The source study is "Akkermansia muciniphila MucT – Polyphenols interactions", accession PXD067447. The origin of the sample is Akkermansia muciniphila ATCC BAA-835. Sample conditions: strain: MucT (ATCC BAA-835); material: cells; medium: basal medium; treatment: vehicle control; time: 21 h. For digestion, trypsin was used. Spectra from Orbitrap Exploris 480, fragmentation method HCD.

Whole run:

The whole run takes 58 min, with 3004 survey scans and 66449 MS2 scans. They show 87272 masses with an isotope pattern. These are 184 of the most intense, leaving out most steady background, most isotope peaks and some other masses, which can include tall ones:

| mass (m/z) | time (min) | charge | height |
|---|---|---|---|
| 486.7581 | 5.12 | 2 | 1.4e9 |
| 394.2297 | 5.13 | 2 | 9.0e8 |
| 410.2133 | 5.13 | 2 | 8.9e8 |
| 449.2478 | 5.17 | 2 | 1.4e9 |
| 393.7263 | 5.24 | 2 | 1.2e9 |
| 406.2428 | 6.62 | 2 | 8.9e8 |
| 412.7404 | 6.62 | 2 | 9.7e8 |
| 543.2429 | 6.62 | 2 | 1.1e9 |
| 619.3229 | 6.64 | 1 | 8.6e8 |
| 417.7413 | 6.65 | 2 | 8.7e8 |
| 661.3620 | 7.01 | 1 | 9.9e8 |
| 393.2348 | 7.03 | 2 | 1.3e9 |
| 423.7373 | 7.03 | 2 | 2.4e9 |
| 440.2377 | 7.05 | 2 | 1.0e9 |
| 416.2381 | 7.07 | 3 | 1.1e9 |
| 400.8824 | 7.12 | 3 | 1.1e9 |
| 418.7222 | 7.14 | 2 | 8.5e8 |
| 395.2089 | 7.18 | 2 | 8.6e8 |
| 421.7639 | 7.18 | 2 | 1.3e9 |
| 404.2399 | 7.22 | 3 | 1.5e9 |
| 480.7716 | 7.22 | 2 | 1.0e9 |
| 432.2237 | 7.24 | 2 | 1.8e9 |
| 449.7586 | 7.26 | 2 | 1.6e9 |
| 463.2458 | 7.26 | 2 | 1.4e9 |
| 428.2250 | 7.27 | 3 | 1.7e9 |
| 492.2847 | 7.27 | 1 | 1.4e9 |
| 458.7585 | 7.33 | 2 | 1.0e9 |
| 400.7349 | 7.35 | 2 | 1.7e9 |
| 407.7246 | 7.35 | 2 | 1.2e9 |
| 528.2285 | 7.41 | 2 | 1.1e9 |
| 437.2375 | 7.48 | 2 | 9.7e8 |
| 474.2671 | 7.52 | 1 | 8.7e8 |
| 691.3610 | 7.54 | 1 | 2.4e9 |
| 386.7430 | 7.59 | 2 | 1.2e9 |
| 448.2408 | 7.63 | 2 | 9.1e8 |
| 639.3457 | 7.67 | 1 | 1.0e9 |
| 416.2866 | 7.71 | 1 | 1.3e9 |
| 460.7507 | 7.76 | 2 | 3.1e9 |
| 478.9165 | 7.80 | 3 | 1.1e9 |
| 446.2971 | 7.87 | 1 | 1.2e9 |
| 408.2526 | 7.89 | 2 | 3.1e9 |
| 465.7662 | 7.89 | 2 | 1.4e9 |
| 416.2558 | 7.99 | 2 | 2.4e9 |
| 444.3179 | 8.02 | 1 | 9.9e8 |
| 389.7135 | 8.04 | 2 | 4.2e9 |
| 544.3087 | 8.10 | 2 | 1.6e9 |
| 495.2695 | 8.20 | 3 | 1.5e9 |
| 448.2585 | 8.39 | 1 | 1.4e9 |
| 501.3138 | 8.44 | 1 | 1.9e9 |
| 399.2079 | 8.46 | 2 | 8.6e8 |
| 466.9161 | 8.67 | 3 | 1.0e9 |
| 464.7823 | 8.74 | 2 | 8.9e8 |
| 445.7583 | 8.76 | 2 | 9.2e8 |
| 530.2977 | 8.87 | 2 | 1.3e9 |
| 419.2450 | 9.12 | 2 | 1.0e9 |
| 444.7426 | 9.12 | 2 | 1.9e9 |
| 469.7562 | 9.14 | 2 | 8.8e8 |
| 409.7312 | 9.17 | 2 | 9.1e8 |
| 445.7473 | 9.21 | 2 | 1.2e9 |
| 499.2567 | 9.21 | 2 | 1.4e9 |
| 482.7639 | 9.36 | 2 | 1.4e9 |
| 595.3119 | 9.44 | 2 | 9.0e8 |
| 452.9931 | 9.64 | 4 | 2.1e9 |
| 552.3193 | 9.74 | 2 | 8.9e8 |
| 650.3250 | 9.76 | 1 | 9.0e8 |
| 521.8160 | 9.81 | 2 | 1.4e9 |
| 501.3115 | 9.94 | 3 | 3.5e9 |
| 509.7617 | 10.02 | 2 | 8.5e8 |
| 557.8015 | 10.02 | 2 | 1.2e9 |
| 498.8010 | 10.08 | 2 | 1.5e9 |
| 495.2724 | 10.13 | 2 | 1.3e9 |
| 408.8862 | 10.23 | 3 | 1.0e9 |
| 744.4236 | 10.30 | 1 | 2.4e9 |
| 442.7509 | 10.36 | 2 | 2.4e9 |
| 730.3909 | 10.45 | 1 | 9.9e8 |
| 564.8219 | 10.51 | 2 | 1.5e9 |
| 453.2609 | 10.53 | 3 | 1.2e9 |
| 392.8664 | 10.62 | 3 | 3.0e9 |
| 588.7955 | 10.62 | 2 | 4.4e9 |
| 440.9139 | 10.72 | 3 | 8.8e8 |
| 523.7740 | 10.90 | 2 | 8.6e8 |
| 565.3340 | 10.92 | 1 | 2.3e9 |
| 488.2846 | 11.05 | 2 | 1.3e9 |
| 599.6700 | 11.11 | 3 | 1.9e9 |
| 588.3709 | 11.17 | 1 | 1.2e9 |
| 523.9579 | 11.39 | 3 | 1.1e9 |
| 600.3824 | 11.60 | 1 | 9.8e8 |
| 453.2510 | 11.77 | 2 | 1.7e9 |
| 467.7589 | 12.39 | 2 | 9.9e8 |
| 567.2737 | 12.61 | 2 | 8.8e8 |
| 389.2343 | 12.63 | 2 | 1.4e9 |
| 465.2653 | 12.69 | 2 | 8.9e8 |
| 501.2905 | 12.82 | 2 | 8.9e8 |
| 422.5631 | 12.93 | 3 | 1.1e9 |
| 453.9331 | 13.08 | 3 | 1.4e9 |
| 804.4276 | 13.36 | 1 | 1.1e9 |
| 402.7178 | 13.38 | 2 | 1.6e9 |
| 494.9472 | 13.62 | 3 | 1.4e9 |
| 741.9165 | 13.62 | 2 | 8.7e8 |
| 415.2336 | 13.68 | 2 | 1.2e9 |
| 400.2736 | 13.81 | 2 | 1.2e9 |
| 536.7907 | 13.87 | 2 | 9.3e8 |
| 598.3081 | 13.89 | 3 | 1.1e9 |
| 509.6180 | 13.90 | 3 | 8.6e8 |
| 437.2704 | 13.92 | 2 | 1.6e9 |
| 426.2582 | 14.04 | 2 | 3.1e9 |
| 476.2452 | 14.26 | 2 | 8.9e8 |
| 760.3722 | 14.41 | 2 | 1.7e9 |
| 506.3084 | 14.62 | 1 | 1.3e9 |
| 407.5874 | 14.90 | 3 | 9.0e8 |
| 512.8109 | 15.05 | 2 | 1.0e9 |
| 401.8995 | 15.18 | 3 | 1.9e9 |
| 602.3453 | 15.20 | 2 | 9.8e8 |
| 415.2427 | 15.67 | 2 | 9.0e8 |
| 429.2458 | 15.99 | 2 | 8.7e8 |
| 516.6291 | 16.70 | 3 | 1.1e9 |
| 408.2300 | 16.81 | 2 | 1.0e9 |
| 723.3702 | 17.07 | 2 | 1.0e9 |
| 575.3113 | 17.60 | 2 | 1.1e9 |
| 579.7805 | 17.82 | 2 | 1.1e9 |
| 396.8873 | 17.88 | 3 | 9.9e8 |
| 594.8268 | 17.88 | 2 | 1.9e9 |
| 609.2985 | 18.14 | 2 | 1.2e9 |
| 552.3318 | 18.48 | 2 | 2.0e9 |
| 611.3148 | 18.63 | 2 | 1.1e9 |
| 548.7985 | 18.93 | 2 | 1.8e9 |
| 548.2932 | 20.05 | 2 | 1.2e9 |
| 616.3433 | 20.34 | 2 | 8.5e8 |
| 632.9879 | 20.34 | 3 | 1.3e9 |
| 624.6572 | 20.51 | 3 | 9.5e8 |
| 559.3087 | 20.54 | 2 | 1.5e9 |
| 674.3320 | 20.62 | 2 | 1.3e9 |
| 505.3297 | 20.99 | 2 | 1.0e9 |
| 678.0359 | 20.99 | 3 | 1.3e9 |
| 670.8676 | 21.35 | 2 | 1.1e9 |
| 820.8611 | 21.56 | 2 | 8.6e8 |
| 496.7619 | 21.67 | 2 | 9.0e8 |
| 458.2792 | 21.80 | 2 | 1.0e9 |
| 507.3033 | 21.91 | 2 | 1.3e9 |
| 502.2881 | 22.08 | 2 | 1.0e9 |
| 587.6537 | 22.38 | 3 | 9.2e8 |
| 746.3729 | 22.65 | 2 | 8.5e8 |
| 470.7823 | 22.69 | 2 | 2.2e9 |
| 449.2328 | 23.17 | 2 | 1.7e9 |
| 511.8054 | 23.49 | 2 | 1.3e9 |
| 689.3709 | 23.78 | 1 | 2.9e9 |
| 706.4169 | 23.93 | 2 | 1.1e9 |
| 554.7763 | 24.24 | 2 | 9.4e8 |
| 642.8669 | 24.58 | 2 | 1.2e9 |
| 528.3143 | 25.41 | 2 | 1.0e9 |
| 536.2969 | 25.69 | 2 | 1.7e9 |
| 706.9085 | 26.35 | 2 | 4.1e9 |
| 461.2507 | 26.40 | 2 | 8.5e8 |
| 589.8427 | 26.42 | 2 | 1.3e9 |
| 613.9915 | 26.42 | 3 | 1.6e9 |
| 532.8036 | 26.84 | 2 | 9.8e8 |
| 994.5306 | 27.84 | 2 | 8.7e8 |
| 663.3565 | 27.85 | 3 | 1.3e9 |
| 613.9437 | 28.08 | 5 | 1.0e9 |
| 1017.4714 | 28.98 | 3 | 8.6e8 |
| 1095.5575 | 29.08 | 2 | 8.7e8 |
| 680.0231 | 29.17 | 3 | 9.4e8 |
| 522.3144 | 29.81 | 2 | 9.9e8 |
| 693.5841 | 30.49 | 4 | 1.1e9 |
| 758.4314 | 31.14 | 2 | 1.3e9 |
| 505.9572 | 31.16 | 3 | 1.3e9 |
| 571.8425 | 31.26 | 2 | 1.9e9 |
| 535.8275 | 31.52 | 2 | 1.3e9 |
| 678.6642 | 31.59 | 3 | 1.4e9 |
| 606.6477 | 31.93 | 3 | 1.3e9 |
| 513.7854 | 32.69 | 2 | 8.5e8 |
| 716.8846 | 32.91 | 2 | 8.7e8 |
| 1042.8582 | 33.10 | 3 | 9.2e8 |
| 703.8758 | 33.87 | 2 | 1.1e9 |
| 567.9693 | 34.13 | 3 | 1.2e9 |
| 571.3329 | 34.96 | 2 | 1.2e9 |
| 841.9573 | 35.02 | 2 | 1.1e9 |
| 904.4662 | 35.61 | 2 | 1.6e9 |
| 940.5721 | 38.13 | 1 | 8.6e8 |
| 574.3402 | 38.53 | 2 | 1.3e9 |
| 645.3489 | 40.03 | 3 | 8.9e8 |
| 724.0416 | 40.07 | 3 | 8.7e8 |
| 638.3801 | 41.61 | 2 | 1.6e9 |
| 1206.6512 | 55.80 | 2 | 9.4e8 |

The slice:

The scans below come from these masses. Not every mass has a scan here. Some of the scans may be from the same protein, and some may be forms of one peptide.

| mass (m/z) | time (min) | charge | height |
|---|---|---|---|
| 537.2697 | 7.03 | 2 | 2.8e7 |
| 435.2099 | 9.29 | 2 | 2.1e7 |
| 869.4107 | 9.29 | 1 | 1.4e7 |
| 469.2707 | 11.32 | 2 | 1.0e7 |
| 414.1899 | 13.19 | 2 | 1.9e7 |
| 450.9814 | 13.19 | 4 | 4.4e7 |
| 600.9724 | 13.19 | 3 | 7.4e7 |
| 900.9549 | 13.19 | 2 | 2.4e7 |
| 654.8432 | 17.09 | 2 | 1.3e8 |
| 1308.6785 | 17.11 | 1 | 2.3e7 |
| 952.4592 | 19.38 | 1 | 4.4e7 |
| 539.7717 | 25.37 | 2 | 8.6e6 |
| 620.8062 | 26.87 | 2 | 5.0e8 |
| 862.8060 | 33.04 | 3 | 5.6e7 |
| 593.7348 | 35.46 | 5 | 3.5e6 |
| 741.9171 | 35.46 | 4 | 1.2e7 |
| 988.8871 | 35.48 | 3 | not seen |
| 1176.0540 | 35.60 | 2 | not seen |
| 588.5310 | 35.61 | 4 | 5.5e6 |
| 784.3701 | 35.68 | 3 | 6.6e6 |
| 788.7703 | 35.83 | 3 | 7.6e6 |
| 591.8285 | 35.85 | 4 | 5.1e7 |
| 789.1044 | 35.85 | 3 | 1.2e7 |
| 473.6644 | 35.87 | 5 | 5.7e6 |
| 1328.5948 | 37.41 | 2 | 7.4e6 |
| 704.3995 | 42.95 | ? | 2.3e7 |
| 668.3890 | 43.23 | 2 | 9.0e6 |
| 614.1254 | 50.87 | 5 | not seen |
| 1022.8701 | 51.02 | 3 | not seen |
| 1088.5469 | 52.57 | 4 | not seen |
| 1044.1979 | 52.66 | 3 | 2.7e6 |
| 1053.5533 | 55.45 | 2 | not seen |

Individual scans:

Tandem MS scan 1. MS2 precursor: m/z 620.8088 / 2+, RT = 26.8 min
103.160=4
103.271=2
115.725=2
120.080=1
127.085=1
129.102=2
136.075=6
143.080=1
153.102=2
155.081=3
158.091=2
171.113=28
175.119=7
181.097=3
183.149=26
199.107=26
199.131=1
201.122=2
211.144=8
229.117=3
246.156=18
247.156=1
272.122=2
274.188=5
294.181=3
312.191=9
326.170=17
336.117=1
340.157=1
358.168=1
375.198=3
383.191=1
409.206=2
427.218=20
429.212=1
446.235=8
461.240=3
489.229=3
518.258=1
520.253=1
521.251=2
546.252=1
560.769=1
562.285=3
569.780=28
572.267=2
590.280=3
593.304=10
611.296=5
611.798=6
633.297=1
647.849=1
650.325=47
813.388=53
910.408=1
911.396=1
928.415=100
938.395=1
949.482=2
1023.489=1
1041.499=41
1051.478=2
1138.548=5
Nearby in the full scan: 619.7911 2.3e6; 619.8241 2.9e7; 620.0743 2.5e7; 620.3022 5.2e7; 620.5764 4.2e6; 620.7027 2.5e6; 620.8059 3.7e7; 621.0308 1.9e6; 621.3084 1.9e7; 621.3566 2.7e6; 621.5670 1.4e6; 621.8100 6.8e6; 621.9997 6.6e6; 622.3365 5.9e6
Annotation:
928.415: y(8)
813.388: y(7)
650.325: y(6)
1041.499: y(9)
569.780: y(10)++
171.113: a(2)
183.149: int. PI-CO
199.107: b(2)
427.218: b(4)
246.156: y(2)
326.170: int. PID
593.304: y(5)
312.191: b(3)
211.144: int. PI
446.235: y(4)
175.119: y(1)
611.798: prec-H2O++ isotope
136.075: imm Y
611.296: prec-H2O++
1138.548: y(10)
562.285: a(5)
294.181: b(3)-H2O
229.117: int. ID
181.097: b(2)-H2O
590.280: b(5)
375.198: y(3)
201.122: int. ID-CO
272.122: int. AEA
521.251: y(9)++
572.267: b(5)-H2O
409.206: b(4)-H2O
158.091: y(1)-NH3
911.396: y(8)-NH3
546.252: int. PIDYG
1023.489: y(9)-H2O
429.212: y(4)-NH3
120.080: imm F
560.769: y(10)-H2O++
910.408: y(8)-H2O
358.168: y(3)-NH3
633.297: y(6)-NH3
336.117: int. DYG
Proposed sequence: TPIDYGFAEAR selected as M+1 (0.90)

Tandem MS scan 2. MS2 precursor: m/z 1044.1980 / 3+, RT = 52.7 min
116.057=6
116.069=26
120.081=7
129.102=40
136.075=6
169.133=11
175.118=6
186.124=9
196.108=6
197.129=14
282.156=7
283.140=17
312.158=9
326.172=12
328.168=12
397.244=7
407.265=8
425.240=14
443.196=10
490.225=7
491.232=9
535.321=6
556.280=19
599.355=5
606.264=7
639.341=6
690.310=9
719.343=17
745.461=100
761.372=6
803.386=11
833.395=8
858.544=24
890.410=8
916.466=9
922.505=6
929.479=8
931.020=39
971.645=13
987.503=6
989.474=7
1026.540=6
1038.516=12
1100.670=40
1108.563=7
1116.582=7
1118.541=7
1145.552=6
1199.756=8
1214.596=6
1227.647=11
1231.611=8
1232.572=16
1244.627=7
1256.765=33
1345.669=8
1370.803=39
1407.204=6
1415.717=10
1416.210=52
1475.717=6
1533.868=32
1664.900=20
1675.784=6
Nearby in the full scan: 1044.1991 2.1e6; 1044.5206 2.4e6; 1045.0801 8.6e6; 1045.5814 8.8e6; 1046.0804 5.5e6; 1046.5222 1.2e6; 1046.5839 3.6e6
Annotation:
1416.210: y(25)++ isotope
283.140: b(3)-NH3
1232.572: y(11)
803.386: y(7)
1415.717: y(25)++
690.310: y(6)
916.466: y(8)
1345.669: y(12)
282.156: b(3)-H2O
120.081: imm F
490.225: y(4)
175.118: y(1)
639.341: b(6)
1214.596: b(11)
1407.204: y(25)-NH3++
1145.552: y(10)
Proposed sequence: NGKPELAIDFEKLEAELSNDILAEGEER selected as M+1 (0.90)
From: site-specific DNA-methyltransferase (adenine-specific) (Amuc_1521, B2ULF5)

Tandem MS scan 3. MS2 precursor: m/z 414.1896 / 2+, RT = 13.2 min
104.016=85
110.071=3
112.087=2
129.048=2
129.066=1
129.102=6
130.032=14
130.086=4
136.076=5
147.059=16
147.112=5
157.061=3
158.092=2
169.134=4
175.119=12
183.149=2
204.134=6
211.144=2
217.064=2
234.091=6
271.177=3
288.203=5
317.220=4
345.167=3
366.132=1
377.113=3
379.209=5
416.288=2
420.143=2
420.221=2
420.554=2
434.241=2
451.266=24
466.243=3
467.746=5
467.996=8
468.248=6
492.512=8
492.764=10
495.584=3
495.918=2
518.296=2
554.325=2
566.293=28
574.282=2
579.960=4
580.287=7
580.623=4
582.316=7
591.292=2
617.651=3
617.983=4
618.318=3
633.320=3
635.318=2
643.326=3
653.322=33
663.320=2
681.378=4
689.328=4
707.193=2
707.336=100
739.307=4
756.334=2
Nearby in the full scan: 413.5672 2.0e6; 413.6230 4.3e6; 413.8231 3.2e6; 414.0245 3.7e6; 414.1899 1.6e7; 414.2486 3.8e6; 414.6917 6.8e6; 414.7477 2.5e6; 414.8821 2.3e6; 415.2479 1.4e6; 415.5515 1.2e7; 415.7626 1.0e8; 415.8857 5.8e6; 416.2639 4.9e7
Annotation:
707.336: y(6)-NH3
175.119: y(1)
136.076: imm Y
158.092: y(1)-NH3
112.087: imm R-NH3
Proposed sequence: CTVYDAR (0.60)
From: Glycoside hydrolase family 42 N-terminal domain-containing protein (AMLFYP55_01574, A0A6N2VRX5), if the peptide is right

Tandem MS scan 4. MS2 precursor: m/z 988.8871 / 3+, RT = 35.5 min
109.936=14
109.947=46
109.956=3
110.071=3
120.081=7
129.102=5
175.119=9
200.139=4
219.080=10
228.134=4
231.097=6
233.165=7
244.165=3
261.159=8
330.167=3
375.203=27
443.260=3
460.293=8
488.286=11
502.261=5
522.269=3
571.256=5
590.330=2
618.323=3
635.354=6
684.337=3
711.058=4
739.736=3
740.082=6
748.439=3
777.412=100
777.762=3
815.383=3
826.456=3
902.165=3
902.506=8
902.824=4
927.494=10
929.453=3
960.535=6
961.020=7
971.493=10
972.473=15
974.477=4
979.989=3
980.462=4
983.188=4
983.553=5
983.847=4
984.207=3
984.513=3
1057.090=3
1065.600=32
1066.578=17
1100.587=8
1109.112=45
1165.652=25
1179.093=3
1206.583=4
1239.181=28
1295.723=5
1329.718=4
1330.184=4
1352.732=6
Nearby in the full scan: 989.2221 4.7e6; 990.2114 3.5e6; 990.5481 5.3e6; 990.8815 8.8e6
Annotation:
1109.112: y(20)++
1065.600: y(19)++
1239.181: y(22)++
375.203: b(3)
1165.652: y(21)++
488.286: b(4)
175.119: y(1)
902.506: y(24)+++ isotope
1100.587: y(20)-NH3++
261.159: b(2)
460.293: a(4)
120.081: imm F
233.165: a(2)
635.354: b(5)
960.535: y(17)++
1352.732: y(24)++
231.097: int. ET
983.553: b(18)++
502.261: y(4)
1295.723: y(23)++
200.139: int. LN-CO
228.134: int. LN
1057.090: y(19)-NH3++
618.323: b(5)-NH3
902.165: y(24)+++
748.439: b(6)
110.071: imm H
Proposed sequence: FLNIFISPIGSKNQGHLVLIRDETPR (0.90)
From: histidine kinase (Amuc_0311, B2UMU7)

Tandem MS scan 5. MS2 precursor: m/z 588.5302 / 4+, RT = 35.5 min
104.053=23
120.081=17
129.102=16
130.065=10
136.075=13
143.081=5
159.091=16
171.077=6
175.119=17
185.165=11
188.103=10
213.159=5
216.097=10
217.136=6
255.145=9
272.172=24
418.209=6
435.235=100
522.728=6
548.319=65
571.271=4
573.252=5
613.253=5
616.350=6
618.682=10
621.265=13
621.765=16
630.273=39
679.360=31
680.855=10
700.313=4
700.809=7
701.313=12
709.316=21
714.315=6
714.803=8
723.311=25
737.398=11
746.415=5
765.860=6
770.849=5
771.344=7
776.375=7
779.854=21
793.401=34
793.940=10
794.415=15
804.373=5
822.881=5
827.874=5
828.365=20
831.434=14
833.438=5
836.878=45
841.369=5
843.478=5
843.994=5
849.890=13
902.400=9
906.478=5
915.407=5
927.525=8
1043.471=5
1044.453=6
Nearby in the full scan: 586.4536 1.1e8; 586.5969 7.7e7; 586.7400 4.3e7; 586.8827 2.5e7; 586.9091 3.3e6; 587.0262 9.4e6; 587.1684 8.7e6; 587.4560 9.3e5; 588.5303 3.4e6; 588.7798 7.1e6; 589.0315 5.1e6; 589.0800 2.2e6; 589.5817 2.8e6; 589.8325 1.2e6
Annotation:
435.235: y(3)
548.319: y(4)
836.878: b(14)++
630.273: b(11)++
793.401: y(6)
679.360: y(5)
723.311: b(12)++
272.172: y(2)
104.053: imm M
779.854: b(13)++
828.365: b(14)-NH3++
120.081: imm F
175.119: y(1)
621.765: b(11)-NH3++
159.091: imm W
136.075: imm Y
621.265: b(11)-H2O++
216.097: b(2)
188.103: a(2)
255.145: y(2)-NH3
902.400: b(15)++
714.803: b(12)-NH3++
771.344: b(13)-NH3++
776.375: y(6)-NH3
418.209: y(3)-NH3
714.315: b(12)-H2O++
827.874: b(14)-H2O++
770.849: b(13)-H2O++
1043.471: b(9)
906.478: y(7)
Proposed sequence: NTESNGRFHTDWLNMIYPR (0.99)
From: site-specific DNA-methyltransferase (adenine-specific) (Amuc_1521, B2ULF5)

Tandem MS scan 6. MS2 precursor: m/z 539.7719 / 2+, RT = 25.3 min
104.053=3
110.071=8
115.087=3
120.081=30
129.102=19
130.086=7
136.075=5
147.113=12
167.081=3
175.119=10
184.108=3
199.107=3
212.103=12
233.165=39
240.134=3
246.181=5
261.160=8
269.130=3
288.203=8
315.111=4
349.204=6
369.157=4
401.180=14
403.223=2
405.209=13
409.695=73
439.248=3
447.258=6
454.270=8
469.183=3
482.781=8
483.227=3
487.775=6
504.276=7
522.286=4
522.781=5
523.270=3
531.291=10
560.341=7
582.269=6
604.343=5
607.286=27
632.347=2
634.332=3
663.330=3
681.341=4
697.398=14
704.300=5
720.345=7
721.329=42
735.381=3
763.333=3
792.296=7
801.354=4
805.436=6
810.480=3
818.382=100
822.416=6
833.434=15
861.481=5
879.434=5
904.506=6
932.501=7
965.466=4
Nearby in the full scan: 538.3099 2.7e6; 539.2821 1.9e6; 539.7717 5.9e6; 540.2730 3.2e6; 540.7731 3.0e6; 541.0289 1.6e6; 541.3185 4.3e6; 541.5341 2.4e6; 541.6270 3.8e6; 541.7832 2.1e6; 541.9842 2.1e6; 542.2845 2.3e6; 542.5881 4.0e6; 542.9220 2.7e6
Annotation:
818.382: y(7)
409.695: y(7)++
721.329: y(6)
233.165: a(2)
120.081: imm F
607.286: y(5)
401.180: y(7)-NH3++
405.209: y(3)
212.103: int. PN
175.119: y(1)
261.160: b(2)
504.276: y(4)
704.300: y(6)-NH3
315.111: int. PNC
801.354: y(7)-NH3
483.227: y(8)++
184.108: int. PN-CO
Proposed sequence: LFPNCVTER (0.99)
From: site-specific DNA-methyltransferase (adenine-specific) (Amuc_1521, B2ULF5)
Apparently also in the isolation window: HMEAIVLSMTAKER, 3+, precursor 539.29. Ions: b(4) 469.183, b(5) 582.269, y(5) 604.343, b(6) 681.341, y(6) 735.381, y(7) 822.416

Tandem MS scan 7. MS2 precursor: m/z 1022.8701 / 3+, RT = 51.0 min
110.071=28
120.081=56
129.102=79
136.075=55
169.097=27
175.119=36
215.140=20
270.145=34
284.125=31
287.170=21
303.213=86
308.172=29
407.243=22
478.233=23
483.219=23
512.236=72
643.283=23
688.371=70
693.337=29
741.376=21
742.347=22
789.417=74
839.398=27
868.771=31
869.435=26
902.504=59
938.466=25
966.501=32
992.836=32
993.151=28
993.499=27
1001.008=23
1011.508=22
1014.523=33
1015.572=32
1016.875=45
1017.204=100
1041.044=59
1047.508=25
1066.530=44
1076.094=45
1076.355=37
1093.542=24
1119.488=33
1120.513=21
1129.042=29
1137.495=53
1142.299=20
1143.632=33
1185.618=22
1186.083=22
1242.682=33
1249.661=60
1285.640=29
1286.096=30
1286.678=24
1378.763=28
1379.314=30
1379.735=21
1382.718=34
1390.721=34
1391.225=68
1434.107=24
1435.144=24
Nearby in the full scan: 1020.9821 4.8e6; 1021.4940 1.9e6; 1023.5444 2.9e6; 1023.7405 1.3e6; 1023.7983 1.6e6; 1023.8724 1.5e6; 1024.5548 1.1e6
Annotation:
1017.204: prec-NH3+++
303.213: y(2)
1391.225: y(25)++ isotope
120.081: imm F
1016.875: prec-H2O+++
1066.530: y(9)
175.119: y(1)
1390.721: y(25)++
270.145: b(3)-NH3
1382.718: b(26)++
1285.640: y(23)++
1129.042: y(20)++
169.097: b(2)-NH3
1093.542: y(19)++
287.170: b(3)
741.376: y(13)++
Proposed sequence: KGTPLSLIASVFNQEGTKEFAELMGDKR (0.90)
From: site-specific DNA-methyltransferase (adenine-specific) (Amuc_1521, B2ULF5)

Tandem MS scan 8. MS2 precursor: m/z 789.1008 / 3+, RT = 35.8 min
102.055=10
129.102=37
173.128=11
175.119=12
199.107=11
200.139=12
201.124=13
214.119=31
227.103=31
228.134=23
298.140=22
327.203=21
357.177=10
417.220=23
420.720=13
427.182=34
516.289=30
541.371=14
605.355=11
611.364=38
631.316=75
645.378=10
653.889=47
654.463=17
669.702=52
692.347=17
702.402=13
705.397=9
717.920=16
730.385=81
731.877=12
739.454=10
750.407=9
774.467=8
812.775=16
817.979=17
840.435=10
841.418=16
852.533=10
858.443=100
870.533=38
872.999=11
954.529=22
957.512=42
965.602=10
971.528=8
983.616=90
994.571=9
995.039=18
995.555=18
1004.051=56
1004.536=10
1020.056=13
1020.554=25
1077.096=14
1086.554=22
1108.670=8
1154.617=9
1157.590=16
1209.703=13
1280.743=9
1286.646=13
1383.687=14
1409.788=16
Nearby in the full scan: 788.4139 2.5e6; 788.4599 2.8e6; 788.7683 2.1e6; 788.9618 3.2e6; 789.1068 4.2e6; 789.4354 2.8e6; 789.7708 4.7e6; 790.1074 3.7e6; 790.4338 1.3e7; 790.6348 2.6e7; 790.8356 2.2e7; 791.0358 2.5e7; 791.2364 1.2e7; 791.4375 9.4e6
Annotation:
611.364: y(6)
214.119: b(2)
1020.554: y(18)++ isotope
954.529: y(17)++
327.203: b(3)
702.402: y(13)++
1020.056: y(18)++
175.119: y(1)
872.999: y(16)++
739.454: y(7)
102.055: imm E
852.533: y(8)
750.407: y(14)-NH3++
Proposed sequence: VNLMYDILHEGN[+0.9840]IIKPPKGGR (0.80)
From: site-specific DNA-methyltransferase (adenine-specific) (Amuc_1521, B2ULF5), if the peptide is right

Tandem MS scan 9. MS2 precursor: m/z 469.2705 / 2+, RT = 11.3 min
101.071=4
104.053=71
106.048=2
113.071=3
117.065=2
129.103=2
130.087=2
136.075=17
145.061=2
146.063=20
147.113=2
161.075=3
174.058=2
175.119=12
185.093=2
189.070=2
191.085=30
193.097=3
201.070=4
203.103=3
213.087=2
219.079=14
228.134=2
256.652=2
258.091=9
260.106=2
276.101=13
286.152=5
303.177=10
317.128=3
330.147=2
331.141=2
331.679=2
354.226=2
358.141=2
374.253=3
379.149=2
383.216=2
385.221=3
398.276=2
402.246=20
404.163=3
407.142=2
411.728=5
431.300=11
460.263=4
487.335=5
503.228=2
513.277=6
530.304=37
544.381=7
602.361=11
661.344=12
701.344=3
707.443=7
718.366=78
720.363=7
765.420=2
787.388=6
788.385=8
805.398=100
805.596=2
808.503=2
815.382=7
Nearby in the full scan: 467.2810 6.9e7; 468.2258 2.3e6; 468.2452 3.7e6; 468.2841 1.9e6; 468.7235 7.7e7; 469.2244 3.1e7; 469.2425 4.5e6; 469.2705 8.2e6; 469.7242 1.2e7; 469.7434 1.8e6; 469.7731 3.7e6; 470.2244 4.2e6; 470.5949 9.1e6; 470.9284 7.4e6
Annotation:
136.075: imm Y
431.300: y(4)
544.381: y(5)
707.443: y(6)
460.263: prec-H2O++
203.103: a(2)
129.103: y(1)-H2O
147.113: y(1)
354.226: y(6)++
213.087: b(2)-H2O
130.087: y(1)-NH3
808.503: y(7)
Proposed sequence: ETYLGKVK (0.90)
From: site-specific DNA-methyltransferase (adenine-specific) (Amuc_1521, B2ULF5)
Apparently also in the isolation window: MSGMQVQR, 2+, precursor 468.72. Ions: y(1) 175.119, b(2) 219.079, b(3) 276.101, y(2) 303.177, y(3) 402.246, b(4) 407.142, y(4) 530.304, y(5) 661.344, y(6) 718.366, y(7) 805.398

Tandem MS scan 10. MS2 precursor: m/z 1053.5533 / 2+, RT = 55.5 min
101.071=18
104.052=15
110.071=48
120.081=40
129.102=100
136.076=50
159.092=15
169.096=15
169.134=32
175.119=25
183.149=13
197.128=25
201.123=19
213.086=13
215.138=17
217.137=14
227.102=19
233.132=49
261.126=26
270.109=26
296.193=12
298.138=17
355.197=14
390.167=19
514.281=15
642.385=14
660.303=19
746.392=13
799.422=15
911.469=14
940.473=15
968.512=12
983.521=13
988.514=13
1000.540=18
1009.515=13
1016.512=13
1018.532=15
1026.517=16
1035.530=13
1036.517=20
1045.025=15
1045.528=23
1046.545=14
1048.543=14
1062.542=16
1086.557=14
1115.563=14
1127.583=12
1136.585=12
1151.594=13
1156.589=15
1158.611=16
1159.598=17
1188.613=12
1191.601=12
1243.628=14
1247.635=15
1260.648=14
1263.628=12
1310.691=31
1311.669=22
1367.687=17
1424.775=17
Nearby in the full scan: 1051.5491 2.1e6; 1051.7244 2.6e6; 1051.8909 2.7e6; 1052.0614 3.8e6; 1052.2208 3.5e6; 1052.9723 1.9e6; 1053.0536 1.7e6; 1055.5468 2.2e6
Annotation: none
Proposed sequence: none found

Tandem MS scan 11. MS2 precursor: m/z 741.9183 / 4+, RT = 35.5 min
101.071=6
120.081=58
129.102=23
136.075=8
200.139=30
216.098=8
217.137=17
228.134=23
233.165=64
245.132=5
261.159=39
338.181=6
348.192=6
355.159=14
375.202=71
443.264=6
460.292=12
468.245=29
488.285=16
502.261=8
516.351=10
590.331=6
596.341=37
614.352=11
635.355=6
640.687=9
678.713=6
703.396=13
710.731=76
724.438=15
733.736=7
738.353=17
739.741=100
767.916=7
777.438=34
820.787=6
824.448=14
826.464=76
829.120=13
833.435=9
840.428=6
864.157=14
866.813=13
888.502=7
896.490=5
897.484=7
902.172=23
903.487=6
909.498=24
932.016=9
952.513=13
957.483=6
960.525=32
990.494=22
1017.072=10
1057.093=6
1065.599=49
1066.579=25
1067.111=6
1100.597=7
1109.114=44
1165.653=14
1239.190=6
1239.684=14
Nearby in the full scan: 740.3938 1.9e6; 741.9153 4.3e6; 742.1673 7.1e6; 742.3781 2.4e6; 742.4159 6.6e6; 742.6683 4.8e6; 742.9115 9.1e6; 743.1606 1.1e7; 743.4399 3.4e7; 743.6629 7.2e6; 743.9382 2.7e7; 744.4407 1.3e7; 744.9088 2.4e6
Same neutral mass as scan 4, at another charge and at about the same time. The peaks in common include that scan's b(5), y(4), y(17)++, y(19)++, y(20)++, y(21)++, y(22)++ and y(24)+++.
Annotation:
739.741: y(20)+++
826.464: y(22)+++
710.731: y(19)+++
375.202: b(3)
233.165: a(2)
120.081: imm F
1065.599: y(19)++
1109.114: y(20)++
261.159: b(2)
777.438: y(21)+++
960.525: y(17)++
200.139: int. LN-CO
228.134: int. LN
902.172: y(24)+++
488.285: b(4)
864.157: y(23)+++
1239.684: y(22)++ isotope
824.448: y(14)++
1165.653: y(21)++
703.396: y(12)++
460.292: a(4)
1017.072: y(18)++
932.016: y(16)++
640.687: y(17)+++
502.261: y(4)
888.502: y(15)++
1100.597: y(20)-NH3++
1239.190: y(22)++
635.355: b(5)
101.071: imm Q
348.192: int. FIS
1057.093: y(19)-NH3++
Proposed sequence: FLNIFISPIGSKNQGHLVLIRDETPR (0.99)
From: histidine kinase (Amuc_0311, B2UMU7)

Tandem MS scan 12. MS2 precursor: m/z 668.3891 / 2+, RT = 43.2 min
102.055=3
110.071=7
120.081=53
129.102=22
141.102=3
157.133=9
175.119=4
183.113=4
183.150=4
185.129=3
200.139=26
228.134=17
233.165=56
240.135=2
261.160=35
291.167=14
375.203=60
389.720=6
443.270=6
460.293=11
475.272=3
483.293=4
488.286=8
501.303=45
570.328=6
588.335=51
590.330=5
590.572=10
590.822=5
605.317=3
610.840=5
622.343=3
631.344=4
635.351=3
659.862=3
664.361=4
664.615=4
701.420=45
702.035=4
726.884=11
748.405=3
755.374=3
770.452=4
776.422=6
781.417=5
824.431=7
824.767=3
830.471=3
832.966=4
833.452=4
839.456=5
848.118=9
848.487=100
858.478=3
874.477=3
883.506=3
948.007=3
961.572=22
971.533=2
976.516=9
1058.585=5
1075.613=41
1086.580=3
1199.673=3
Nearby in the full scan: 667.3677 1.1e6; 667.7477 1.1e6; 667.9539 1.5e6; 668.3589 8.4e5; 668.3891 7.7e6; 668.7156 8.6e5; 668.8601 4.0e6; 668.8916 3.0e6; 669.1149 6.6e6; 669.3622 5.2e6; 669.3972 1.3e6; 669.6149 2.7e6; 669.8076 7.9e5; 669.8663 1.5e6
Against scan 4, the neutral mass is about 1628.88 Da lighter. The peaks in common include that scan's b(2), b(3), b(4) and b(5).
Annotation:
848.487: y(8)
375.203: b(3)
233.165: a(2)
120.081: imm F
588.335: y(6)
701.420: y(7)
501.303: y(5)
1075.613: y(10)
261.160: b(2)
200.139: int. LN-CO
961.572: y(9)
129.102: y(1)-H2O
228.134: int. LN
291.167: y(3)
460.293: a(4)
488.286: b(4)
570.328: y(6)-H2O
1058.585: y(10)-NH3
483.293: y(5)-H2O
830.471: y(8)-H2O
635.351: b(5)
Proposed sequence: FLNIFISPIGSK (0.99)
From: histidine kinase (Amuc_0311, B2UMU7)

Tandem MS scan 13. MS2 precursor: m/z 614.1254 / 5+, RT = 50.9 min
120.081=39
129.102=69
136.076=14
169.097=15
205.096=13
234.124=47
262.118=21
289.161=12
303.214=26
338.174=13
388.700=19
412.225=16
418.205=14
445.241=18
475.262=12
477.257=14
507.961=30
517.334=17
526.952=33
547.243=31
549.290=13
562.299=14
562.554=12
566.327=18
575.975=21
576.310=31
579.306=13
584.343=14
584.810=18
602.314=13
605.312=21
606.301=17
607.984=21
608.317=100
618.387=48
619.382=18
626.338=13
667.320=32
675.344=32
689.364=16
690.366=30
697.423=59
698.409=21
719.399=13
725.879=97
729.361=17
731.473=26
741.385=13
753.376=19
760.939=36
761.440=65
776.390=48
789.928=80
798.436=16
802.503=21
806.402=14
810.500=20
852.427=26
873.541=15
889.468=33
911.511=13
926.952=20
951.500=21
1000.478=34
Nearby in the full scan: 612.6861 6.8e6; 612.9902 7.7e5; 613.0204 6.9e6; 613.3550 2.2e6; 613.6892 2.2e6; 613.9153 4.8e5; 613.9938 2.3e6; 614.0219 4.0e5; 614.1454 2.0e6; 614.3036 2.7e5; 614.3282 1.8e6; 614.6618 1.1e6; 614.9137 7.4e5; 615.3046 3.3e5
Annotation:
697.423: b(7)
120.081: imm F
1000.478: y(17)++
667.320: y(17)+++
303.214: y(2)
926.952: y(16)++
810.500: b(8)
566.327: b(6)-H2O
729.361: y(19)+++
606.301: y(5)
169.097: b(2)-NH3
584.343: b(6)
741.385: y(13)++
719.399: y(6)
475.262: y(4)
Proposed sequence: KGTPLSLIASVFNQEGTKEFAELMGDKR (0.90)
From: site-specific DNA-methyltransferase (adenine-specific) (Amuc_1521, B2ULF5)
Apparently also in the isolation window: NFKAEVYVLTKEEGGR, 3+, precursor 613.99. Ions: b(2) 262.118, y(3) 289.161, y(4) 418.205, y(5) 547.243, y(6) 675.344, b(6) 689.364, y(7) 776.390, b(7) 852.427, y(8) 889.468

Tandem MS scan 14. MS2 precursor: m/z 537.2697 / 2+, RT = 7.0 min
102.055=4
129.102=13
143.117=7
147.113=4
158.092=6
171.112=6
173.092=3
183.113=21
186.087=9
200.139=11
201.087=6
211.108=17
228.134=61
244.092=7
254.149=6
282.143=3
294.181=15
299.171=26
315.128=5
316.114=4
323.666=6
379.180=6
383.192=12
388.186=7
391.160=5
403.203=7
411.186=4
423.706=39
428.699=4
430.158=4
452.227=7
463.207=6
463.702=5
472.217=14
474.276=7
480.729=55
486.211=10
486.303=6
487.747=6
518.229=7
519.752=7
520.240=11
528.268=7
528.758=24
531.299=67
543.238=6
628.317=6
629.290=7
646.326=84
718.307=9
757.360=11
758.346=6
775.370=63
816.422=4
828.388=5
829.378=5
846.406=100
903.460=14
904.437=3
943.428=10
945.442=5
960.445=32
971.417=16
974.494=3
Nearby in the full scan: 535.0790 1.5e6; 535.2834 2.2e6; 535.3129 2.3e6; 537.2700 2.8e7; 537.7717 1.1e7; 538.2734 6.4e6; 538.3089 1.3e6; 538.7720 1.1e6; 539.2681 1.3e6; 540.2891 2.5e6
Annotation:
846.406: y(8)
646.326: y(6)
531.299: y(5)
775.370: y(7)
228.134: b(2)
480.729: y(9)++
423.706: y(8)++
960.445: y(9)
299.171: b(3)
528.758: prec-NH3++
211.108: b(2)-NH3
472.217: y(9)-NH3++
129.102: y(1)-H2O
200.139: a(2)
757.360: y(7)-H2O
943.428: y(9)-NH3
186.087: int. NA
474.276: y(4)
528.268: prec-H2O++
388.186: y(7)++
158.092: int. NA-CO
628.317: y(6)-H2O
379.180: y(7)-H2O++
323.666: y(6)++
543.238: b(5)
201.087: int. AE
758.346: y(7)-NH3
828.388: y(8)-H2O
829.378: y(8)-NH3
315.128: int. NAE
102.055: imm E
430.158: int. NAED
147.113: y(1)
411.186: b(4)-NH3
316.114: int. AED
173.092: int. AE-CO
282.143: b(3)-NH3
Proposed sequence: LNAEDGGNRK (0.99)
From: site-specific DNA-methyltransferase (adenine-specific) (Amuc_1521, B2ULF5)

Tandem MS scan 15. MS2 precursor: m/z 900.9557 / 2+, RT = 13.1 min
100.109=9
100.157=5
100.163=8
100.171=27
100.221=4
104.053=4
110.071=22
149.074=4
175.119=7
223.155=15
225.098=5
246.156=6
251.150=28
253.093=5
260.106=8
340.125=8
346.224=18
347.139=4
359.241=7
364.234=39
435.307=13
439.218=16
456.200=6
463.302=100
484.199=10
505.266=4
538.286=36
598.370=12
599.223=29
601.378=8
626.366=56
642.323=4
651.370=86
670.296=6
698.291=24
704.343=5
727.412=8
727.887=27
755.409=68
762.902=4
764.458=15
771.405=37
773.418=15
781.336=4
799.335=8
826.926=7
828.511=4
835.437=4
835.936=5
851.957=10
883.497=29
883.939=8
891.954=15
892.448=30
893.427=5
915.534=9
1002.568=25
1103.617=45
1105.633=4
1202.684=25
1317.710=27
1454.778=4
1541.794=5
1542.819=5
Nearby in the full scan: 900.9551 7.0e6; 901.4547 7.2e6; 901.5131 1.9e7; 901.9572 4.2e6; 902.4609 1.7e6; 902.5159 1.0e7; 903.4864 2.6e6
Annotation:
1103.617: y(10)
771.405: y(14)++
892.448: prec-NH3++
599.223: b(5)
727.887: y(13)++
1317.710: y(12)
1002.568: y(9)
1202.684: y(11)
698.291: b(6)
110.071: imm H
891.954: prec-H2O++
484.199: b(4)
915.534: y(8)
260.106: b(2)
601.378: y(5)
340.125: int. SHD
799.335: b(7)
359.241: y(3)
175.119: y(1)
826.926: y(15)-NH3++
670.296: a(6)
246.156: y(2)
456.200: a(4)
1541.794: y(14)
835.936: y(15)++ isotope
762.902: y(14)-NH3++
781.336: b(7)-H2O
828.511: y(7)
104.053: imm M
835.437: y(15)++
347.139: b(3)
1454.778: y(13)
Proposed sequence: MQSHDVTSSNINKIAR (0.99)
From: site-specific DNA-methyltransferase (adenine-specific) (Amuc_1521, B2ULF5)

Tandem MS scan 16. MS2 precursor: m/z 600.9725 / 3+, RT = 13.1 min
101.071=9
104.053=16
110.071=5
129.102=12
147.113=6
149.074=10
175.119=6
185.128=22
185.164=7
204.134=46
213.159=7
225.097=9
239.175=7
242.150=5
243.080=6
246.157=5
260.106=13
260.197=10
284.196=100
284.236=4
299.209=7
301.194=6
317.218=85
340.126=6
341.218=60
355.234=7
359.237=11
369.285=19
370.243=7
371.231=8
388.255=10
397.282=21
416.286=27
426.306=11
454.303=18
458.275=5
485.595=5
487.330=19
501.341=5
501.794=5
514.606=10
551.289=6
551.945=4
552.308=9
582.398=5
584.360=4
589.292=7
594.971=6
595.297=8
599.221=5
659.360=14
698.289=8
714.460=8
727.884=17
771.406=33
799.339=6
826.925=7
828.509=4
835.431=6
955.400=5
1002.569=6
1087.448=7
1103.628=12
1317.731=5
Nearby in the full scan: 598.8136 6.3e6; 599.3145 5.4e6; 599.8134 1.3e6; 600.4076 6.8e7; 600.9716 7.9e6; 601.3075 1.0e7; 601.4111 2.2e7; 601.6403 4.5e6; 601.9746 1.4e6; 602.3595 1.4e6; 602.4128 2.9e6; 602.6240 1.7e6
The same neutral mass as scan 15, in a different charge state and at about the same time. Shared peaks include that scan's y(3), y(7), y(9), y(10), y(12), y(13)++, y(14)++ and y(15)++.
Annotation:
771.406: y(14)++
487.330: y(4)
727.884: y(13)++
104.053: imm M
659.360: y(12)++
260.106: b(2)
1103.628: y(10)
359.237: y(3)
514.606: y(14)+++
552.308: y(10)++
101.071: imm Q
595.297: prec-NH3+++
714.460: y(6)
698.289: b(6)
826.925: y(15)-NH3++
1087.448: b(10)
1002.569: y(9)
301.194: y(5)++
340.126: int. SHD
594.971: prec-H2O+++
175.119: y(1)
799.339: b(7)
835.431: y(15)++
243.080: b(2)-NH3
485.595: y(13)+++
955.400: b(9)-H2O
599.221: b(5)
458.275: y(8)++
1317.731: y(12)
110.071: imm H
501.794: y(9)++
246.157: y(2)
828.509: y(7)
584.360: y(5)-NH3
Proposed sequence: MQSHDVTSSNINKIAR (0.99)
From: site-specific DNA-methyltransferase (adenine-specific) (Amuc_1521, B2ULF5)

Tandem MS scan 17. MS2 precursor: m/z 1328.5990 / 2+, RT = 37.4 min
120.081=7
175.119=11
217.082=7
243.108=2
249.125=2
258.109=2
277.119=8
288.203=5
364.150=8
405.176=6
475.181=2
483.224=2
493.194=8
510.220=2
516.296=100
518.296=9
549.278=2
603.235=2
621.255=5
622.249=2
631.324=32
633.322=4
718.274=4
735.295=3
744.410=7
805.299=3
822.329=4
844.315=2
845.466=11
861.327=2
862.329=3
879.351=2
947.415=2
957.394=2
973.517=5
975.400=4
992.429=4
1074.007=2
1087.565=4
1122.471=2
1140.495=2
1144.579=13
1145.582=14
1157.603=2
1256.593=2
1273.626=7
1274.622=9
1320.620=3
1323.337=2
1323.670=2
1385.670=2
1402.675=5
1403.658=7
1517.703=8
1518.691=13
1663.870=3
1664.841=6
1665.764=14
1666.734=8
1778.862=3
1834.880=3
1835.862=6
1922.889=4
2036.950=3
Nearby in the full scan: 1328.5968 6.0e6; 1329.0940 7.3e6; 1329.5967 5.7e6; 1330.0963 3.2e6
Annotation:
516.296: y(4)
631.324: y(5)
1145.582: y(10) isotope
1144.579: y(10)
175.119: y(1)
845.466: y(7)
1274.622: y(11) isotope
1517.703: y(13)
277.119: int. EF
493.194: b(4)
364.150: b(3)
217.082: b(2)
1273.626: y(11)
744.410: y(6)
120.081: imm F
405.176: int. FEQ
288.203: y(2)
1402.675: y(12)
973.517: y(8)
621.255: b(5)
975.400: b(9)-NH3
992.429: b(9)
822.329: b(7)
718.274: b(6)-NH3
1087.565: y(9)
735.295: b(6)
805.299: b(7)-NH3
862.329: b(8)-NH3
1834.880: y(16)
475.181: b(4)-H2O
243.108: int. QN
879.351: b(8)
603.235: b(5)-H2O
1122.471: b(10)-NH3
249.125: int. EF-CO
861.327: b(8)-H2O
258.109: int. EQ
1256.593: y(11)-NH3
1074.007: y(19)-NH3++
Proposed sequence: SEFEQNSGLFDEEGNQTIDPMLR (0.99)
From: site-specific DNA-methyltransferase (adenine-specific) (Amuc_1521, B2ULF5)

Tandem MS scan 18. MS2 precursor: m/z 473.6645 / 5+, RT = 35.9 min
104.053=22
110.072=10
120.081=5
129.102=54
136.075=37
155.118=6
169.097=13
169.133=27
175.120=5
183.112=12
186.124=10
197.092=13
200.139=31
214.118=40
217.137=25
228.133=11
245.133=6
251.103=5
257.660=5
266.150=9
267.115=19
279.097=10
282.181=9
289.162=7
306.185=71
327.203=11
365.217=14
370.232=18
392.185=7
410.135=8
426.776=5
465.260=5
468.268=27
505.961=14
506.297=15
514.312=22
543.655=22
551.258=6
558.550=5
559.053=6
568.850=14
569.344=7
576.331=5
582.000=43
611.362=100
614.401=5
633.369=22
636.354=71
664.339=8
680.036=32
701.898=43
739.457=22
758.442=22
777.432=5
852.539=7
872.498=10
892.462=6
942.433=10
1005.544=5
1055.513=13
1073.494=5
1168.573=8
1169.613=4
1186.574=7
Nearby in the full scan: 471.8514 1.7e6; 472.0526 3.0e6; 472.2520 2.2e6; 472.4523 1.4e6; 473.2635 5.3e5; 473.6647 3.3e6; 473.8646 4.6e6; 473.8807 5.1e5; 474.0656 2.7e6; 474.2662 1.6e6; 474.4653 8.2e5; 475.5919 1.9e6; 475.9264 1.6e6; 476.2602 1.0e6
Annotation:
611.362: y(6)
636.354: y(17)+++
306.185: y(6)++
701.898: y(13)++
582.000: y(16)+++
214.118: b(2)
136.075: imm Y
680.036: y(18)+++
200.139: int. NL-CO
468.268: y(13)+++
217.137: int. LM-CO
633.369: y(12)++
514.312: y(5)
758.442: y(14)++
543.655: y(15)+++
104.053: imm M
739.457: y(7)
370.232: y(7)++
506.297: y(14)+++ isotope
505.961: y(14)+++
568.850: y(11)++
197.092: b(2)-NH3
327.203: b(3)
228.133: int. NL
186.124: a(2)
279.097: int. YD
110.072: imm H
872.498: y(16)++
410.135: int. MYD
289.162: y(3)
852.539: y(8)
245.133: int. LM
175.120: y(1)
426.776: y(8)++
251.103: int. YD-CO
257.660: y(5)++
Proposed sequence: VNLMYDILHEGNIIKPPKGGR (0.99)
From: site-specific DNA-methyltransferase (adenine-specific) (Amuc_1521, B2ULF5)

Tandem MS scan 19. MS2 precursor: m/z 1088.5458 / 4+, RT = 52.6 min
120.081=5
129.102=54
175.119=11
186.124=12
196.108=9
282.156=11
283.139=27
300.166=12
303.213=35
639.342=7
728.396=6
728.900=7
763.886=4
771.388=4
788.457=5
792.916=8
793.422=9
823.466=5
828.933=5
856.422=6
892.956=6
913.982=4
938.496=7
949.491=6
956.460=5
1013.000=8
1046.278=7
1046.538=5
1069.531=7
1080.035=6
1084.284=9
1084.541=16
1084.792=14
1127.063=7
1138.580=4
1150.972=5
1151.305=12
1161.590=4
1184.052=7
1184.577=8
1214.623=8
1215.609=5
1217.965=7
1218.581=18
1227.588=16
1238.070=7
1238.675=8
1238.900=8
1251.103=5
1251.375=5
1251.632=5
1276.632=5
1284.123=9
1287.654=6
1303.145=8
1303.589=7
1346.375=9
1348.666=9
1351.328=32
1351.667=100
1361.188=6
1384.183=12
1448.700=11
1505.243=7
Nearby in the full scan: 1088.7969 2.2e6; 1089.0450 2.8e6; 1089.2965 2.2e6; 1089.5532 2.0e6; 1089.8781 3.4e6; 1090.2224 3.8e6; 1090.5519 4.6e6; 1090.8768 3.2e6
Annotation:
1351.667: y(34)+++ isotope
303.213: y(2)
1351.328: y(34)+++
283.139: b(3)-NH3
1218.581: y(20)-H2O++
1227.588: y(20)++
1084.541: prec-NH3++++ isotope
1084.792: prec-NH3++++ 2nd isotope
300.166: b(3)
1384.183: y(23)++
186.124: int. GK
1448.700: y(24)++
175.119: y(1)
282.156: b(3)-H2O
1348.666: y(22)++
793.422: b(14)++ isotope
1284.123: y(21)++
1084.284: prec-NH3++++
1214.623: b(11)
1013.000: y(16)++
792.916: b(14)++
728.900: b(13)++ isotope
639.342: b(6)
1127.063: y(18)++
1069.531: y(17)++
1505.243: y(25)++
1184.052: y(19)++
938.496: b(9)
892.956: b(16)++
949.491: y(7)
856.422: y(13)++
728.396: b(13)++
956.460: y(15)++
823.466: b(8)
1046.538: y(26)+++
120.081: imm F
1138.580: y(28)+++
Proposed sequence: NGKPELAIDFEKLEAELSNDILAEGEERYQFTWPDKR (0.99)
From: site-specific DNA-methyltransferase (adenine-specific) (Amuc_1521, B2ULF5)

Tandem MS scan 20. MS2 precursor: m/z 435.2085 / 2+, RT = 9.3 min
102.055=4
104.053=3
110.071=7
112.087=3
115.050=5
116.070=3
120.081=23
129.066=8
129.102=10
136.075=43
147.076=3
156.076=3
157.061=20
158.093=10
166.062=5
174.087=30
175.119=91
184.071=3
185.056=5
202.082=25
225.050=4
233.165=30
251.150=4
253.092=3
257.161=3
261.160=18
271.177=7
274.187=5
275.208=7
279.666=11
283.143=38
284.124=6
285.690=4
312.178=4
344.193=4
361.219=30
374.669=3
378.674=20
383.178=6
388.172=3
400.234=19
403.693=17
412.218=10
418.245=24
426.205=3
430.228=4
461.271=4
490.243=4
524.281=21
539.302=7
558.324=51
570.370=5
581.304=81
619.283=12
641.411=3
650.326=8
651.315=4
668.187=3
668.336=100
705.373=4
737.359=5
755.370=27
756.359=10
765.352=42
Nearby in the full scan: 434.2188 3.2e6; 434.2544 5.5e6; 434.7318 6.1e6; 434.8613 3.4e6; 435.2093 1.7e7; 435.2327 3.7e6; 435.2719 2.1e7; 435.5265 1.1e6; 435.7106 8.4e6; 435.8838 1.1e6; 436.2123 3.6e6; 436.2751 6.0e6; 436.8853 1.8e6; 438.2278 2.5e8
Annotation:
668.336: y(6)
175.119: y(1)
581.304: y(5)
136.075: imm Y
174.087: a(2)
361.219: y(3)
755.370: y(7)
202.082: b(2)
524.281: y(4)
158.093: y(1)-NH3
650.326: y(6)-H2O
274.187: y(2)
737.359: y(7)-H2O
185.056: b(2)-NH3
344.193: y(3)-NH3
651.315: y(6)-NH3
184.071: b(2)-H2O
112.087: imm R-NH3
426.205: prec-H2O++
257.161: y(2)-NH3
Proposed sequence: NSSGYSVR (0.99)
From: site-specific DNA-methyltransferase (adenine-specific) (Amuc_1521, B2ULF5)

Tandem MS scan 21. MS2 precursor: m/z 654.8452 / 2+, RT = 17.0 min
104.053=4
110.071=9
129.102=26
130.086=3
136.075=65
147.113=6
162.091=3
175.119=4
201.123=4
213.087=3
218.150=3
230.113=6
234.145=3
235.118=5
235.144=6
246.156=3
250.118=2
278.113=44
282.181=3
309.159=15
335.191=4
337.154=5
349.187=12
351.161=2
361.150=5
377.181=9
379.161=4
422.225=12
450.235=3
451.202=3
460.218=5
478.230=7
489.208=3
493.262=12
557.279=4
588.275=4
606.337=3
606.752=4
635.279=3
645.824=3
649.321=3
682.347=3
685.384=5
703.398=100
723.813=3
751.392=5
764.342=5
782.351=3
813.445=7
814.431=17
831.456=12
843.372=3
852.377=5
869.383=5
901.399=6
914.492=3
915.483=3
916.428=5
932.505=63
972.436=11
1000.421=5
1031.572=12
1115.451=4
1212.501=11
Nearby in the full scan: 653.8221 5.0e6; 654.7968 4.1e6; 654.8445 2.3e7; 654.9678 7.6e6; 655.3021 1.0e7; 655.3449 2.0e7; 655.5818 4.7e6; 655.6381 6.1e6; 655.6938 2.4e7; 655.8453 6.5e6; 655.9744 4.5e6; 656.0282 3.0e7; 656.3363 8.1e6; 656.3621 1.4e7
Annotation:
703.398: y(7)
136.075: imm Y
932.505: y(9)
278.113: b(3)
129.102: y(1)-H2O
814.431: y(8)-NH3
422.225: y(4)
349.187: a(4)
831.456: y(8)
1031.572: y(10)
493.262: y(5)
377.181: b(4)
478.230: b(5)
813.445: y(8)-H2O
230.113: int. TQ
147.113: y(1)
685.384: y(7)-H2O
460.218: b(5)-H2O
335.191: y(3)
588.275: b(6)-H2O
201.123: int. VT
130.086: y(1)-NH3
234.145: y(2)
914.492: y(9)-H2O
282.181: int. PLA
450.235: a(5)
915.483: y(9)-NH3
250.118: a(3)
Proposed sequence: GGYVTQPLASTSK (0.99)
From: site-specific DNA-methyltransferase (adenine-specific) (Amuc_1521, B2ULF5)

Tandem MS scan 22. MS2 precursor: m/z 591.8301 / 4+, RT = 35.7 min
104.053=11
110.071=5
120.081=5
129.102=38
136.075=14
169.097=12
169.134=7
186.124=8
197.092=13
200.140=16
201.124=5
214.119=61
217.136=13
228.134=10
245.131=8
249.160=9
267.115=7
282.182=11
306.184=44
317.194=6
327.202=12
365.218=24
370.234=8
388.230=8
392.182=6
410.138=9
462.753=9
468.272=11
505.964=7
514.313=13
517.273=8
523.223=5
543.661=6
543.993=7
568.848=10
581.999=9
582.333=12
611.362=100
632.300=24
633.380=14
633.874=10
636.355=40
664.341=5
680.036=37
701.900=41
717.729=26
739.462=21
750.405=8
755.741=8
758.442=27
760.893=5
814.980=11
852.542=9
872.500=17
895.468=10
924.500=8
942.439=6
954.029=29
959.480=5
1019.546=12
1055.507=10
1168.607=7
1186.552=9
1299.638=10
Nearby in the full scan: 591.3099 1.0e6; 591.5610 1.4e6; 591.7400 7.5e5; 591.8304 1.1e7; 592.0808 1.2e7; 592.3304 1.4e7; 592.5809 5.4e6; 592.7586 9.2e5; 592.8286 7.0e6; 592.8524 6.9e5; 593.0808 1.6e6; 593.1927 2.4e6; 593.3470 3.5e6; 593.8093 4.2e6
The same neutral mass as scan 18, at another charge and at about the same time. The peaks in common include that scan's y(13)+++, y(14)++, y(14)+++, y(15)+++, y(16)++, y(16)+++, y(17)+++ and y(18)+++.
Annotation:
611.362: y(6)
214.119: b(2)
306.184: y(6)++
701.900: y(13)++
636.355: y(17)+++
680.036: y(18)+++
954.029: y(17)++
758.442: y(14)++
717.729: y(19)+++
739.462: y(7)
872.500: y(16)++
200.140: int. NL-CO
136.075: imm Y
217.136: int. LM-CO
197.092: b(2)-NH3
514.313: y(5)
582.333: y(16)+++ isotope
327.202: b(3)
1019.546: y(18)++
814.980: y(15)++
104.053: imm M
468.272: y(13)+++
228.134: int. NL
568.848: y(11)++
581.999: y(16)+++
410.138: int. MYD
852.542: y(8)
245.131: int. LM
186.124: a(2)
370.234: y(7)++
755.741: y(20)+++
543.993: y(15)+++ isotope
505.964: y(14)+++
543.661: y(15)+++
392.182: int. YDI
523.223: int. LMYD
110.071: imm H
Proposed sequence: VNLMYDILHEGNIIKPPKGGR (0.99)
From: site-specific DNA-methyltransferase (adenine-specific) (Amuc_1521, B2ULF5)

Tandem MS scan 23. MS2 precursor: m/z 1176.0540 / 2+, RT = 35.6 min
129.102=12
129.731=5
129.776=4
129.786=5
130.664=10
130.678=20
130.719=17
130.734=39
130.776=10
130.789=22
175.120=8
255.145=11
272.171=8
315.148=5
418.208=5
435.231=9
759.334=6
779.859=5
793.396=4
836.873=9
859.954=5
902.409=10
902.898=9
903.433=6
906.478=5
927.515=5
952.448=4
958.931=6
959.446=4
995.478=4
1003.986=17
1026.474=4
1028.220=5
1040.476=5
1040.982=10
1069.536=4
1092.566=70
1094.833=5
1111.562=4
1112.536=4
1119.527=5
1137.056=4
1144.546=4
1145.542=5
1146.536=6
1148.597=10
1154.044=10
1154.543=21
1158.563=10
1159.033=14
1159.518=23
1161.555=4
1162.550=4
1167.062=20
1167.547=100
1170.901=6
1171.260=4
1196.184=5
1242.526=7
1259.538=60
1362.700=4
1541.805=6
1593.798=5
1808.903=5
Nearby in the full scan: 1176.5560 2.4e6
The same neutral mass as scan 5, at another charge and at about the same time. The peaks in common include that scan's b(13)++, b(14)++, b(15)++, y(1), y(2), y(3), y(6) and y(7).
Annotation:
1167.547: prec-NH3++
1092.566: y(8)
1259.538: b(11)
1167.062: prec-H2O++
1003.986: y(16)++
255.145: y(2)-NH3
902.409: b(15)++
1040.982: b(17)++ isotope
435.231: y(3)
836.873: b(14)++
175.120: y(1)
272.171: y(2)
1242.526: b(11)-NH3
958.931: b(16)++
759.334: b(7)
903.433: y(14)++
779.859: b(13)++
418.208: y(3)-NH3
906.478: y(7)
1040.476: b(17)++
995.478: y(16)-NH3++
793.396: y(6)
Proposed sequence: NTESNGRFHTDWLNMIYPR (0.99)
From: site-specific DNA-methyltransferase (adenine-specific) (Amuc_1521, B2ULF5)

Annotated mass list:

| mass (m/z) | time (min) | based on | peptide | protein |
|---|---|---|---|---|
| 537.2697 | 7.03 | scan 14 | LNAEDGGNRK | site-specific DNA-methyltransferase (adenine-specific) (B2ULF5) |
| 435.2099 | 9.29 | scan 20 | NSSGYSVR | site-specific DNA-methyltransferase (adenine-specific) (B2ULF5) |
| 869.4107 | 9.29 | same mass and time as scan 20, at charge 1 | NSSGYSVR | site-specific DNA-methyltransferase (adenine-specific) (B2ULF5) |
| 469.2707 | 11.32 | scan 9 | ETYLGKVK | site-specific DNA-methyltransferase (adenine-specific) (B2ULF5) |
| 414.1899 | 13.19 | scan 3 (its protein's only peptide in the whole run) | CTVYDAR (uncertain) | Glycoside hydrolase family 42 N-terminal domain-containing protein (A0A6N2VRX5), if the peptide is right (rests on one peptide) |
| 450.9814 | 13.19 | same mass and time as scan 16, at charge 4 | MQSHDVTSSNINKIAR | site-specific DNA-methyltransferase (adenine-specific) (B2ULF5) |
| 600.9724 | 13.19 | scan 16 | MQSHDVTSSNINKIAR | site-specific DNA-methyltransferase (adenine-specific) (B2ULF5) |
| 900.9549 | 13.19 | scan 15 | MQSHDVTSSNINKIAR | site-specific DNA-methyltransferase (adenine-specific) (B2ULF5) |
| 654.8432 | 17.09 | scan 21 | GGYVTQPLASTSK | site-specific DNA-methyltransferase (adenine-specific) (B2ULF5) |
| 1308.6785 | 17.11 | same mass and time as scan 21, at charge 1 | GGYVTQPLASTSK | site-specific DNA-methyltransferase (adenine-specific) (B2ULF5) |
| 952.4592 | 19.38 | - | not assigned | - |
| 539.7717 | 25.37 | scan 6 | LFPNCVTER | site-specific DNA-methyltransferase (adenine-specific) (B2ULF5) |
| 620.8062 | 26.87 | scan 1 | TPIDYGFAEAR selected as M+1 | - |
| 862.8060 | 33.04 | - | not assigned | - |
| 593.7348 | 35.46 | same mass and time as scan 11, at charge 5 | FLNIFISPIGSKNQGHLVLIRDETPR | histidine kinase (B2UMU7) |
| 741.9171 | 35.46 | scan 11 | FLNIFISPIGSKNQGHLVLIRDETPR | histidine kinase (B2UMU7) |
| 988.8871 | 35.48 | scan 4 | FLNIFISPIGSKNQGHLVLIRDETPR | histidine kinase (B2UMU7) |
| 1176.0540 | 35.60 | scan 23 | NTESNGRFHTDWLNMIYPR | site-specific DNA-methyltransferase (adenine-specific) (B2ULF5) |
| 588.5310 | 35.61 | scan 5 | NTESNGRFHTDWLNMIYPR | site-specific DNA-methyltransferase (adenine-specific) (B2ULF5) |
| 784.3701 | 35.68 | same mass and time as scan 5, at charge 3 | NTESNGRFHTDWLNMIYPR | site-specific DNA-methyltransferase (adenine-specific) (B2ULF5) |
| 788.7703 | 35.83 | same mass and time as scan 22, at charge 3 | VNLMYDILHEGNIIKPPKGGR | site-specific DNA-methyltransferase (adenine-specific) (B2ULF5) |
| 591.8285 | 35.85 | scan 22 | VNLMYDILHEGNIIKPPKGGR | site-specific DNA-methyltransferase (adenine-specific) (B2ULF5) |
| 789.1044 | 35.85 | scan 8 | VNLMYDILHEGN[+0.9840]IIKPPKGGR (uncertain) | site-specific DNA-methyltransferase (adenine-specific) (B2ULF5), if the peptide is right |
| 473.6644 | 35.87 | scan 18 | VNLMYDILHEGNIIKPPKGGR | site-specific DNA-methyltransferase (adenine-specific) (B2ULF5) |
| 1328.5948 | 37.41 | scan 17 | SEFEQNSGLFDEEGNQTIDPMLR | site-specific DNA-methyltransferase (adenine-specific) (B2ULF5) |
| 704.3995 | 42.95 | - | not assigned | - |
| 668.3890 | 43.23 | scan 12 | FLNIFISPIGSK | histidine kinase (B2UMU7) |
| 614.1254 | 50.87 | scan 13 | KGTPLSLIASVFNQEGTKEFAELMGDKR | site-specific DNA-methyltransferase (adenine-specific) (B2ULF5) |
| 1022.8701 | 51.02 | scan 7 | KGTPLSLIASVFNQEGTKEFAELMGDKR | site-specific DNA-methyltransferase (adenine-specific) (B2ULF5) |
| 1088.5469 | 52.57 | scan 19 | NGKPELAIDFEKLEAELSNDILAEGEERYQFTWPDKR | site-specific DNA-methyltransferase (adenine-specific) (B2ULF5) |
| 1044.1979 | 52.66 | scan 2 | NGKPELAIDFEKLEAELSNDILAEGEER selected as M+1 | site-specific DNA-methyltransferase (adenine-specific) (B2ULF5) |
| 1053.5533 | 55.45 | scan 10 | not assigned | - |

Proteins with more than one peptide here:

- Scans 2, 5, 6, 7, 9, 13, 14, 15, 16, 17, 18, 19, 20, 21, 22 and 23: 12 peptides of site-specific DNA-methyltransferase (adenine-specific) (Amuc_1521, B2ULF5). These scans cover residues 6-30, 34-70, 115-122, 147-188, 287-299, 303-323, 345-352, 366-393 and 438-447 of its 632 residues. Scan 8 may belong here too.
- Scans 4, 11 and 12: 2 peptides of histidine kinase (Amuc_0311, B2UMU7). These scans cover residues 111-136 of its 383 residues.